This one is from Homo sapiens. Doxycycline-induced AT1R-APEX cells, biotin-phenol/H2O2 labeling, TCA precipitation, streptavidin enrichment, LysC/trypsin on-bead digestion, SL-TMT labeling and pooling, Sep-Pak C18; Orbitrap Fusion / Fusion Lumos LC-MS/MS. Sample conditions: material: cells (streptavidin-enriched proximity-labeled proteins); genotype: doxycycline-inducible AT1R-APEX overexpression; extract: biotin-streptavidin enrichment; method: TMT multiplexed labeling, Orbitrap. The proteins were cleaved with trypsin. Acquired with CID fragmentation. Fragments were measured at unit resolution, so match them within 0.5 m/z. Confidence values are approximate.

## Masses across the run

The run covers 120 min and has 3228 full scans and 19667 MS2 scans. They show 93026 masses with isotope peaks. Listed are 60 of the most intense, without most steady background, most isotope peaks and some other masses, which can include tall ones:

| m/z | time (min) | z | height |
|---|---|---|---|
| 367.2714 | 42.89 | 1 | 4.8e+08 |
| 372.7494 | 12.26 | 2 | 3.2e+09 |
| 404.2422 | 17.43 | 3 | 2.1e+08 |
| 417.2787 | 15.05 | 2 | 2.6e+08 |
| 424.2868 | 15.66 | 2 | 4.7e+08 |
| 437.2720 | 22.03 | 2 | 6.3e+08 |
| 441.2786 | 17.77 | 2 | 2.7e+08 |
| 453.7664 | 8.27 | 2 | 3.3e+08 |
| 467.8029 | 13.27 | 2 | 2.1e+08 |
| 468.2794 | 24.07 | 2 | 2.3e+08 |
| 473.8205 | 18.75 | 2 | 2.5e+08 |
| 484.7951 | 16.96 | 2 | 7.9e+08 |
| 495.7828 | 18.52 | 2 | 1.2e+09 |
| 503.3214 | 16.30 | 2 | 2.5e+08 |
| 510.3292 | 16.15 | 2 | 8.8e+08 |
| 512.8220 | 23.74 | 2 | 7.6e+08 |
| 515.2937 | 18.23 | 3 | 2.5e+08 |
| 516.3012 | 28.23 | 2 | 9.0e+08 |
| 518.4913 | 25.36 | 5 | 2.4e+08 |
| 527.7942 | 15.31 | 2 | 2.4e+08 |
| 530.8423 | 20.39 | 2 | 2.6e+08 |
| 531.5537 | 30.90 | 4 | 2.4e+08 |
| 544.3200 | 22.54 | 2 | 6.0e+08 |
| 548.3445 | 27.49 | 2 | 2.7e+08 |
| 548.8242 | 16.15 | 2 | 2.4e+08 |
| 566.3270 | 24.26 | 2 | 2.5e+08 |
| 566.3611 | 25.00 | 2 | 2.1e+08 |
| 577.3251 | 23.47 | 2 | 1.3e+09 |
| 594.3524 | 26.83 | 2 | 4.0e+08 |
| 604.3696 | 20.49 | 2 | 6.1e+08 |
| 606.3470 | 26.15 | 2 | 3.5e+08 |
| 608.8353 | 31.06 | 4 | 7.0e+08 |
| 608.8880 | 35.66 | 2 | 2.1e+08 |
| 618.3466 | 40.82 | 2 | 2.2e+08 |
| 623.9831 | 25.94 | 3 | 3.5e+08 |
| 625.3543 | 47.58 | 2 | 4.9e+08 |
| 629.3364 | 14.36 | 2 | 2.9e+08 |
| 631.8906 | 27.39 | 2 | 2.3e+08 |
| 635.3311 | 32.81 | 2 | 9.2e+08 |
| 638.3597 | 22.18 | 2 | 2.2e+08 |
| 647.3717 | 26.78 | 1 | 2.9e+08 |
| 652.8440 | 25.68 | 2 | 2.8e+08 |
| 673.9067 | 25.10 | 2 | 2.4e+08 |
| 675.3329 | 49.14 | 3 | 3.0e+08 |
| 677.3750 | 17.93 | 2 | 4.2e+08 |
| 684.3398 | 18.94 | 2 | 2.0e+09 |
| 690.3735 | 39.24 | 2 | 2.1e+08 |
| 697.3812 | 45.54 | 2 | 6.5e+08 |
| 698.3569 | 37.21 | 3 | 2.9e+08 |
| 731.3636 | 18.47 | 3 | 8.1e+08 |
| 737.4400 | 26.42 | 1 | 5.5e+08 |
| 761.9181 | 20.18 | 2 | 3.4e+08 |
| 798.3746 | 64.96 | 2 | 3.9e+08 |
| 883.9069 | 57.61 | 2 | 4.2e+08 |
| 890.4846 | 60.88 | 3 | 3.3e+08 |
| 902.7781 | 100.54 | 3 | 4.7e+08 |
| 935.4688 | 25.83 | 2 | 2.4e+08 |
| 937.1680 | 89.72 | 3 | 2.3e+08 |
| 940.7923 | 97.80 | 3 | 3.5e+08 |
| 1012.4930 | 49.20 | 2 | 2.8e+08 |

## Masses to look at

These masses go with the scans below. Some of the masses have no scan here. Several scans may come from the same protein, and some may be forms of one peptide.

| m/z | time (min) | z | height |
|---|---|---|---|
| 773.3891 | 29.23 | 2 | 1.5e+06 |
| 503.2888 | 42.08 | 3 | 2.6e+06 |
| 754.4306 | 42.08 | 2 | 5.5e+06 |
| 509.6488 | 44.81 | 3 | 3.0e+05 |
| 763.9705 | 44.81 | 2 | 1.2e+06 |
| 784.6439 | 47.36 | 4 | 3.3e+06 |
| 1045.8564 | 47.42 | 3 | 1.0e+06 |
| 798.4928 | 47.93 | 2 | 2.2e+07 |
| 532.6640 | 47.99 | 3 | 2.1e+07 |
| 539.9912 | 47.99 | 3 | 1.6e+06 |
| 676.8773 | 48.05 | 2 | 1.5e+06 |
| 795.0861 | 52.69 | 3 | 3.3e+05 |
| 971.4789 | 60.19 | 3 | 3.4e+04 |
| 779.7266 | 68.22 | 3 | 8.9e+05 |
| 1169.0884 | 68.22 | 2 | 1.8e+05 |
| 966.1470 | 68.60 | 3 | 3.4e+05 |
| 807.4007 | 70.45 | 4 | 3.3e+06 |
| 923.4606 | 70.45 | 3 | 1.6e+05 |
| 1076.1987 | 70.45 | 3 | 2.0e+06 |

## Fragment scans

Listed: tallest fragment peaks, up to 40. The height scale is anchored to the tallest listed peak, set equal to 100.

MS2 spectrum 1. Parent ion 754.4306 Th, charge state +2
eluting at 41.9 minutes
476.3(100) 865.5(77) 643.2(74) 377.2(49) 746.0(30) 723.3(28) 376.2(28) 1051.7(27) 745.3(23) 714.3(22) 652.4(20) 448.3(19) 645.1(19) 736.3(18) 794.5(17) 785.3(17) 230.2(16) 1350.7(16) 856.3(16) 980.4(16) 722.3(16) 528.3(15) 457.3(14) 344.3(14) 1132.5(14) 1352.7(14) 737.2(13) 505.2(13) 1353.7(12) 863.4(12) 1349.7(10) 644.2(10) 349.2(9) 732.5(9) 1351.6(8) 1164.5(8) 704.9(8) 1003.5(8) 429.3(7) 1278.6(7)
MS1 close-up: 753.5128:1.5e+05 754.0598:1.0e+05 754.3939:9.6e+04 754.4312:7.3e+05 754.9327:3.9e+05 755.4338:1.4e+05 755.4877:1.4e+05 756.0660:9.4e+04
Peak labels:
ion	m/z
b1	344.3
y1	376.2
a2	429.3
b2	457.3
y2	505.2
b3	528.3
b4	643.2
b4 13C	644.2
y3	652.4
b5	714.3
y4	723.3
precursor-H2O^2+	745.3
b6	785.3
y5	794.5
b7	856.3
y6	865.5
y7	980.4
b8	1003.5
y8	1051.7
b9	1132.5
y9	1164.5
Top candidate: [+229.1629]-NLADAAAFEK[+229.1629] (0.99)
From: Adhesion G protein-coupled receptor L1 (ADGRL1, O94910)

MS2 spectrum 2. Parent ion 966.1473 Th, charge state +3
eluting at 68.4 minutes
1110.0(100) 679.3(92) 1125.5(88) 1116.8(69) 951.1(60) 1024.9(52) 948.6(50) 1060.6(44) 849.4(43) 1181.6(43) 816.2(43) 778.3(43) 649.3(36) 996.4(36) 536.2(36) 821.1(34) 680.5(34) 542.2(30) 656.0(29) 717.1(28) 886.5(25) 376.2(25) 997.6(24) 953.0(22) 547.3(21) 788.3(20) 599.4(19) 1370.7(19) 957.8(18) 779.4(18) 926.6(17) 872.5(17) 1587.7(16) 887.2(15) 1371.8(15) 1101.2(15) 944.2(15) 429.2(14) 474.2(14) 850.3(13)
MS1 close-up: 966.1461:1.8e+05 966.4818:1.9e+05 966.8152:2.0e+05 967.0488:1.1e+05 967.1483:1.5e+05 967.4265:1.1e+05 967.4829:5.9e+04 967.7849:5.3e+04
Peak labels:
ion	m/z
y1	376.2
b2	429.2
y2	536.2
b3	542.2
b9^2+	599.4
y3	649.3
b10^2+	656.0
b4	679.3
b4 13C	680.5
y4	778.3
y4 13C	779.4
b13^2+	821.1
y5	849.4
b14^2+	886.5
b15^2+	951.1
y6	996.4
b16^2+	1024.9
y17^2+	1110.0
y7	1125.5
y9	1370.7
y9 13C	1371.8
Top candidate: [+229.1629]-QAIHPGC[+57.0215]GFLSENMEFAELC[+57.0215]K[+229.1629] (0.99)
From: Methylcrotonoyl-CoA carboxylase subunit alpha, mitochondrial (MCCC1, Q96RQ3)

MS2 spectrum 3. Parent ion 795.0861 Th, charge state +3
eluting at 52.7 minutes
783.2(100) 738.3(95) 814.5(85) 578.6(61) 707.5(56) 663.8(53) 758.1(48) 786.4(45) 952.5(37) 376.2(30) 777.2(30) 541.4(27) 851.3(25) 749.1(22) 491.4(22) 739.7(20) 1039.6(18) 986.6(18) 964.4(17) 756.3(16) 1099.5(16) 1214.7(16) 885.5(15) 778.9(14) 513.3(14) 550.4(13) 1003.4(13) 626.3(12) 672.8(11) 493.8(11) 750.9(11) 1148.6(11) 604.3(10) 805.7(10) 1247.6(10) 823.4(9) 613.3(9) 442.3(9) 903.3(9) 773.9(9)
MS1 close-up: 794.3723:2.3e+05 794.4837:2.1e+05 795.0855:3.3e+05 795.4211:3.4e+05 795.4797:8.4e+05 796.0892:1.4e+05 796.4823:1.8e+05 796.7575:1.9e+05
Peak labels:
ion	m/z
y1	376.2
y2	491.4
y3 or b9^2+	578.6
b11-H2O^2+	663.8
b11^2+	672.8
b12-H2O^2+	707.5
y4	738.3
b5	756.3
b13-H2O^2+	758.1
y13^2+	814.5
b14^2+	823.4
y5	851.3
b6	885.5
b15^2+	903.3
y6	952.5
y16^2+	964.4
b7	986.6
y7	1039.6
b8	1099.5
Top candidate: [+229.1629]-NLEAVETLGSTSTIC[+57.0215]SDK[+229.1629] (0.99)
From: Sodium/potassium-transporting ATPase subunit alpha-1 (ATP1A1, P05023) (or a close relative)

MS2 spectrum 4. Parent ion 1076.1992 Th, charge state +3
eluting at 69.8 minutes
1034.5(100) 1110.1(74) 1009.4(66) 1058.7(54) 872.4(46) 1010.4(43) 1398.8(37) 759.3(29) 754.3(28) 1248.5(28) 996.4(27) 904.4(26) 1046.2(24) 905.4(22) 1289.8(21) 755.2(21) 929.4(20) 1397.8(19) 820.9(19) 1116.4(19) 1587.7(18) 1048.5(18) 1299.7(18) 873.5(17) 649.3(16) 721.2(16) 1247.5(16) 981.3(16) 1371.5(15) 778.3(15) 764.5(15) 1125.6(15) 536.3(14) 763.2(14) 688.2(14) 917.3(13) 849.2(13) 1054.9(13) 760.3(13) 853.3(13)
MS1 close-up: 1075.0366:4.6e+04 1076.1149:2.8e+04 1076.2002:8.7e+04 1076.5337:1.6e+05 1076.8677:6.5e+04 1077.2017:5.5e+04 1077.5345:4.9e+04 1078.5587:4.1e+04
Compared with scan 2, this peptide measures about 330.16 Da heavier. Shared peaks include scan 2's y2, y3, y4, y5, y6 and y7. Shifted by that mass, divided by the ion's charge: that scan's b2 to 759.3 (b6 here), b3 to 872.4 (b7 here), b4 to 1009.4 (b8 here), b9^2+ to 764.5 (b13^2+ here), b10^2+ to 820.9 (b14^2+ here).
Peak labels:
ion	m/z
y2	536.3
y3	649.3
b5	688.2
b6	759.3
b13^2+	764.5
y4	778.3
b14^2+	820.9
y5	849.2
b7	872.4
b7 13C	873.5
b16^2+	929.4
y6	996.4
b8	1009.4
b8 13C	1010.4
b19^2+	1116.4
y7	1125.6
b22^2+	1289.8
Top candidate: [+229.1629]-TSAAQAIHPGC[+57.0215]GFLSENMEFAELC[+57.0215]K[+229.1629] (0.99)
From: Methylcrotonoyl-CoA carboxylase subunit alpha, mitochondrial (MCCC1, Q96RQ3)

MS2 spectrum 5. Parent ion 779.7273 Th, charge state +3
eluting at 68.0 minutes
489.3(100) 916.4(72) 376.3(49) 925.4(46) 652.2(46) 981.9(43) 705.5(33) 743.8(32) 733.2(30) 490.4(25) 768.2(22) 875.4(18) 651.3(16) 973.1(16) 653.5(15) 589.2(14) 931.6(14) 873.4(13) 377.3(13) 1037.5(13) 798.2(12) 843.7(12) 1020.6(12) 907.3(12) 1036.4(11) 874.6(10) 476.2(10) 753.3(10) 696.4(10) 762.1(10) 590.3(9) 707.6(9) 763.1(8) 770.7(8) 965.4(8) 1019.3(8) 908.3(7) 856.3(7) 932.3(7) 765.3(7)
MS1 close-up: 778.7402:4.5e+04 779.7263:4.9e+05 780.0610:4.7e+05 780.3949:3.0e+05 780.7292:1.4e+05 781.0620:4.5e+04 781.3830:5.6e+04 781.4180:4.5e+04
Peak labels:
ion	m/z
y1	376.3
y1 13C	377.3
b4	476.2
y2	489.3
y2 13C	490.4
b5	589.2
y9^2+	651.3
y3	652.2
y10^2+	733.2
y4	753.3
b15^2+	843.7
b8-NH3	856.3
b8	873.4
y13^2+	875.4
b16^2+	925.4
y14^2+	931.6
b17^2+	981.9
b9-NH3	1019.3
b9	1036.4
Top candidate: TFQVLGNLYSEGDC[+57.0215]TYLK[+229.1629] (0.99)
From: Methylcrotonoyl-CoA carboxylase subunit alpha, mitochondrial (MCCC1, Q96RQ3)

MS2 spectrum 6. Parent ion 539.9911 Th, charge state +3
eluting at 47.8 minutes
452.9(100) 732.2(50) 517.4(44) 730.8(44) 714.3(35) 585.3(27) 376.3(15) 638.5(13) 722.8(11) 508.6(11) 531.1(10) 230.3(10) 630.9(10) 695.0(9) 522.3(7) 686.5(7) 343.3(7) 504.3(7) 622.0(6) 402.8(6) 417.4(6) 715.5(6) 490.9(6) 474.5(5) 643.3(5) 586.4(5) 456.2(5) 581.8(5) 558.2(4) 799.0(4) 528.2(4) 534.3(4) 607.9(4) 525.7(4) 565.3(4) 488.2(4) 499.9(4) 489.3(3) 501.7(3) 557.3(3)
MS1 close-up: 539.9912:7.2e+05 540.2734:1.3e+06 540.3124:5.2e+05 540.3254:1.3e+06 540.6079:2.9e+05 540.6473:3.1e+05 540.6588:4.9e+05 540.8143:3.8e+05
Peak labels: none made
Top candidate: none found

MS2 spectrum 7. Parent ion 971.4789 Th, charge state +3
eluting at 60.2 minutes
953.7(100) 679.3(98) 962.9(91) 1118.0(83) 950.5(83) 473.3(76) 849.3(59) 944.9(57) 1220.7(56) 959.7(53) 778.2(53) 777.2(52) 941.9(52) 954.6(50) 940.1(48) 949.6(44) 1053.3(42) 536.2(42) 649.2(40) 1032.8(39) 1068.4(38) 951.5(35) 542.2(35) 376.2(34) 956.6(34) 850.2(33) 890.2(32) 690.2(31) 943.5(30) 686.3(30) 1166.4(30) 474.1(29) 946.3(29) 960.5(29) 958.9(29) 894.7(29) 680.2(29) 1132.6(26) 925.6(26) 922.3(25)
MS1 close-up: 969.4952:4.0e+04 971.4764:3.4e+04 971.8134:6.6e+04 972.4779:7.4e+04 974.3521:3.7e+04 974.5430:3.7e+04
Compared with scan 2, the neutral mass is about 15.99 Da heavier. Recurring here: that scan's b3, b4, y1, y2, y3, y4 and y5. Shifted by that mass, divided by the ion's charge: that scan's b14^2+ to 894.7, b15^2+ to 958.9, b16^2+ to 1032.8, y17^2+ to 1118.0.
Peak labels:
ion	m/z
y1	376.2
y2	536.2
b3	542.2
y3	649.2
b4	679.3
b4 13C	680.2
y4	778.2
y5	849.3
y5 13C	850.2
b14^2+	894.7
b15^2+	958.9
y14^2+	960.5
b16^2+	1032.8
b17^2+	1068.4
y17^2+	1118.0
b18^2+	1132.6
Top candidate: [+229.1629]-QAIHPGC[+57.0215]GFLSENM[+15.9949]EFAELC[+57.0215]K[+229.1629] (0.98)
From: Methylcrotonoyl-CoA carboxylase subunit alpha, mitochondrial (MCCC1, Q96RQ3)

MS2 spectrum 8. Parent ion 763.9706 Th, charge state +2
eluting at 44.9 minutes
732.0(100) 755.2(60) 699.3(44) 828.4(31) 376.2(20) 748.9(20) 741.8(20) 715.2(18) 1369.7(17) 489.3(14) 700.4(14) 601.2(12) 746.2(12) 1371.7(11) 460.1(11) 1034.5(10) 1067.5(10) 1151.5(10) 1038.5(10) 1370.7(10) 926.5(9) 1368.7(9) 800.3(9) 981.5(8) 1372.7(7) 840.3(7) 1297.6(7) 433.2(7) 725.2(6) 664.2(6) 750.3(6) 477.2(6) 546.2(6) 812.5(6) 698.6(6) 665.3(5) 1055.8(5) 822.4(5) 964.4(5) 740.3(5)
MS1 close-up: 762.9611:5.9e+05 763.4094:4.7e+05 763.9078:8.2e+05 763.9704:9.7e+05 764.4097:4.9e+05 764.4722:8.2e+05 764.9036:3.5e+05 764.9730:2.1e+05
Peak labels:
ion	m/z
y1	376.2
y2	489.3
b3	601.2
y4	699.3
y4 13C	700.4
b4	715.2
precursor-H2O^2+	755.2
a5	800.3
y5	812.5
b5	828.4
y6	926.5
b7	1038.5
y7	1055.8
b8	1151.5
Top candidate: [+229.1629]-NQENLPILK[+229.1629] (0.99)
From: Sodium/potassium-transporting ATPase subunit alpha-1 (ATP1A1, P05023)

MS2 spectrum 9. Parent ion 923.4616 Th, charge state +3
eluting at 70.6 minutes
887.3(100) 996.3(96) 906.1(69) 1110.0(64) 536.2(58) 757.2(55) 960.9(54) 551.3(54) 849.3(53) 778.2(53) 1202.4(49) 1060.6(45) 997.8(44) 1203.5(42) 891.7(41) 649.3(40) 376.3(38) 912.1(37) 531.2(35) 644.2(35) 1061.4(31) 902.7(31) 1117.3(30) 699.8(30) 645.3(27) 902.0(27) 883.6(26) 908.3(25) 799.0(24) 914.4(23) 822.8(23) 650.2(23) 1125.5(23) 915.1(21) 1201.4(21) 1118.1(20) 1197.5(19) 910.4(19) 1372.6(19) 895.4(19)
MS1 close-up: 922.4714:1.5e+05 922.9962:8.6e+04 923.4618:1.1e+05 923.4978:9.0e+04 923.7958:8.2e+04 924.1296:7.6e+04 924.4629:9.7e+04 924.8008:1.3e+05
Against scan 2, this peptide measures about 128.06 Da lighter. Shared peaks include that scan's y1, y2, y3, y4, y5, y6, y7 and y17^2+. Shifted by that mass, divided by the ion's charge: that scan's b4 to 551.3 (b3 here), b13^2+ to 757.2 (b12^2+ here), b14^2+ to 822.8 (b13^2+ here), b15^2+ to 887.3 (b14^2+ here), b16^2+ to 960.9 (b15^2+ here).
Peak labels:
ion	m/z
y1	376.3
y2	536.2
b3	551.3
y3	649.3
b11^2+	699.8
b12^2+	757.2
y4	778.2
b13^2+	822.8
y5	849.3
b14^2+	887.3
y13-H2O^2+	915.1
b15^2+	960.9
y6	996.3
b17^2+	1060.6
y17^2+	1110.0
b18^2+	1117.3
y7	1125.5
b19^2+	1197.5
Top candidate: [+229.1629]-AIHPGC[+57.0215]GFLSENMEFAELC[+57.0215]K[+229.1629] (0.99)
From: Methylcrotonoyl-CoA carboxylase subunit alpha, mitochondrial (MCCC1, Q96RQ3)

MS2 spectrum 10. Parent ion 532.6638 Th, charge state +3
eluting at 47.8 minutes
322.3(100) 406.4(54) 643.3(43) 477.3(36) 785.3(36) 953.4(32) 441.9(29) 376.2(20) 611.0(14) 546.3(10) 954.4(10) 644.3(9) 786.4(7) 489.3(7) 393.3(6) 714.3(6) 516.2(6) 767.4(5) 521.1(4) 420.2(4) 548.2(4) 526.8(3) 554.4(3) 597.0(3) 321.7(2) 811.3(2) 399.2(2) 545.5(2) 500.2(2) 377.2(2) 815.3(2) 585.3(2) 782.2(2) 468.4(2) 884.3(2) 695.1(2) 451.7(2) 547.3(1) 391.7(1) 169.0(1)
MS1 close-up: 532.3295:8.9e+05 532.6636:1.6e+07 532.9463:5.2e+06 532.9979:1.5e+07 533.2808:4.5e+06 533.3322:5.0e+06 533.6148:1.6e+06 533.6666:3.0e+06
Peak labels:
ion	m/z
y4^2+	322.3
y1	376.2
y1 13C	377.2
b5^2+	393.3
y6^2+	406.4
y7^2+ or b6^2+	441.9
b7^2+	477.3
y2	489.3
precursor-H2O^3+	526.8
y3	546.3
y3 13C	547.3
b9^2+	554.4
b10^2+	611.0
y4	643.3
y4 13C	644.3
b5-H2O	767.4
b5	785.3
b5 13C	786.4
y6	811.3
b7	953.4
b7 13C	954.4
Top candidate: [+229.1629]-IIEEAPAPGIK[+229.1629] (0.99)
From: Methylcrotonoyl-CoA carboxylase subunit alpha, mitochondrial (MCCC1, Q96RQ3)

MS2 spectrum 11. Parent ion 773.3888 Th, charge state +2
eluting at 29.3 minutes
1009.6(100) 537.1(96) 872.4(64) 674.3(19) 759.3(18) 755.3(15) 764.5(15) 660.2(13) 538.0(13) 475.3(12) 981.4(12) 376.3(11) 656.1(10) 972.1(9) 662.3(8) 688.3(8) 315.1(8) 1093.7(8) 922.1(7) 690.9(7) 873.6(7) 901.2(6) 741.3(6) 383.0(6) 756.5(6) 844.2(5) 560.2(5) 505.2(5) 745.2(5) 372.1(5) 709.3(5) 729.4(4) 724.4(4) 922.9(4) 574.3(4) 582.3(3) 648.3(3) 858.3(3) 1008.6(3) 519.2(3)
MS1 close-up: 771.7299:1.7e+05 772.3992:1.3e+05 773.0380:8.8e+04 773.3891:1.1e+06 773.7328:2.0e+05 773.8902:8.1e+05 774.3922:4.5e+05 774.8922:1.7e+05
Against scan 4, this peptide measures about 1680.81 Da lighter. The peaks in common include scan 4's b5, b6, b7 and b8.
Peak labels:
ion	m/z
y3	383.0
b8^2+	505.2
y5-H2O	519.2
y5	537.1
y5 13C	538.0
b4	560.2
a5	660.2
b11^2+	662.3
y6	674.3
b5	688.3
b6-H2O	741.3
b6	759.3
precursor-H2O^2+	764.5
y8	858.3
b7	872.4
b7 13C	873.6
a8	981.4
b8	1009.6
Top candidate: [+229.1629]-TSAAQAIHPGC[+57.0215]GF (0.99)
From: Methylcrotonoyl-CoA carboxylase subunit alpha, mitochondrial (MCCC1, Q96RQ3)

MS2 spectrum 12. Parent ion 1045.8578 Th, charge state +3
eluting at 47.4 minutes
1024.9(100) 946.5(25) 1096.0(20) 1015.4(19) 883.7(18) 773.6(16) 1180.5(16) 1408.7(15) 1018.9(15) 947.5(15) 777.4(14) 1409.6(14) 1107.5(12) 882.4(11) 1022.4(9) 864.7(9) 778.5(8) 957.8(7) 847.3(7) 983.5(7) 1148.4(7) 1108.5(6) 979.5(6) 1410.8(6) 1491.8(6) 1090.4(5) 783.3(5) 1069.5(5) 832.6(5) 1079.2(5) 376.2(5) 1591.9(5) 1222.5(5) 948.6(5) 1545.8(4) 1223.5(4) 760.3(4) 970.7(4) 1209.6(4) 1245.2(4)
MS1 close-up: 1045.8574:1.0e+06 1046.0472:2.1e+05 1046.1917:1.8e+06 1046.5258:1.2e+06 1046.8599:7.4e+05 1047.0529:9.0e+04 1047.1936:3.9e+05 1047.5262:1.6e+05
Peak labels:
ion	m/z
y1	376.2
y4-NH3	760.3
y11^2+	773.6
y4	777.4
y4 13C	778.5
b7	847.3
b15^2+	864.7
y13^2+	883.7
b8	946.5
b8 13C	947.5
y6	979.5
b18^2+ or a9	1015.4
b19^2+	1079.2
y7-NH3	1090.4
y17^2+	1096.0
y7	1107.5
y7 13C	1108.5
b21^2+	1180.5
y8	1222.5
y10	1408.7
y10 13C	1409.6
y11	1545.8
Top candidate: [+229.1629]-SIM[+15.9949]AAAGVPVVEGYHGEDQSDQC[+57.0215]LK[+229.1629] (0.90)
From: Methylcrotonoyl-CoA carboxylase subunit alpha, mitochondrial (MCCC1, Q96RQ3)

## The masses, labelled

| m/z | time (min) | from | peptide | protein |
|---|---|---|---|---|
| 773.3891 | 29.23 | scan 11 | [+229.1629]-TSAAQAIHPGC[+57.0215]GF | MCCC1 |
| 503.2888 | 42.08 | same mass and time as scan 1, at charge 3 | [+229.1629]-NLADAAAFEK[+229.1629] | ADGRL1 |
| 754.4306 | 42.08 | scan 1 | [+229.1629]-NLADAAAFEK[+229.1629] | ADGRL1 |
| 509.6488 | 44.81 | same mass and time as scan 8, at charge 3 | [+229.1629]-NQENLPILK[+229.1629] | ATP1A1 |
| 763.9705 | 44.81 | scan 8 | [+229.1629]-NQENLPILK[+229.1629] | ATP1A1 |
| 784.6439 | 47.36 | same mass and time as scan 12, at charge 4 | [+229.1629]-SIM[+15.9949]AAAGVPVVEGYHGEDQSDQC[+57.0215]LK[+229.1629] | MCCC1 |
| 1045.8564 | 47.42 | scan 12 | [+229.1629]-SIM[+15.9949]AAAGVPVVEGYHGEDQSDQC[+57.0215]LK[+229.1629] | MCCC1 |
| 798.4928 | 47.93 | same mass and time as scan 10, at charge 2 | [+229.1629]-IIEEAPAPGIK[+229.1629] | MCCC1 |
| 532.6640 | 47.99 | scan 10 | [+229.1629]-IIEEAPAPGIK[+229.1629] | MCCC1 |
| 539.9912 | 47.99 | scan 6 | no label | - |
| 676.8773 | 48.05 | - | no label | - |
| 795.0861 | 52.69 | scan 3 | [+229.1629]-NLEAVETLGSTSTIC[+57.0215]SDK[+229.1629] | ATP1A1 (or a close relative) |
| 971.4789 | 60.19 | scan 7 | [+229.1629]-QAIHPGC[+57.0215]GFLSENM[+15.9949]EFAELC[+57.0215]K[+229.1629] | MCCC1 |
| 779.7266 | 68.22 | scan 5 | TFQVLGNLYSEGDC[+57.0215]TYLK[+229.1629] | MCCC1 |
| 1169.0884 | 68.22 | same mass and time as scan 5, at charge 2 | TFQVLGNLYSEGDC[+57.0215]TYLK[+229.1629] | MCCC1 |
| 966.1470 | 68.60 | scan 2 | [+229.1629]-QAIHPGC[+57.0215]GFLSENMEFAELC[+57.0215]K[+229.1629] | MCCC1 |
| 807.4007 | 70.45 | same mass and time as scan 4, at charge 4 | [+229.1629]-TSAAQAIHPGC[+57.0215]GFLSENMEFAELC[+57.0215]K[+229.1629] | MCCC1 |
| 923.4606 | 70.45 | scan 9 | [+229.1629]-AIHPGC[+57.0215]GFLSENMEFAELC[+57.0215]K[+229.1629] | MCCC1 |
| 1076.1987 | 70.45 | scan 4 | [+229.1629]-TSAAQAIHPGC[+57.0215]GFLSENMEFAELC[+57.0215]K[+229.1629] | MCCC1 |

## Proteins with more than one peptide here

- Scans 2, 4, 5, 7, 9, 10, 11 and 12: 7 peptides of Methylcrotonoyl-CoA carboxylase subunit alpha, mitochondrial (MCCC1, Q96RQ3). These scans cover residues 119-143, 168-192, 285-295 and 582-599 of its 725 residues.
- Scans 3 and 8: 2 peptides of Sodium/potassium-transporting ATPase subunit alpha-1 (ATP1A1, P05023). These scans cover residues 360-377 and 436-444 of its 1023 residues. 1 of the peptides could also come from a close relative.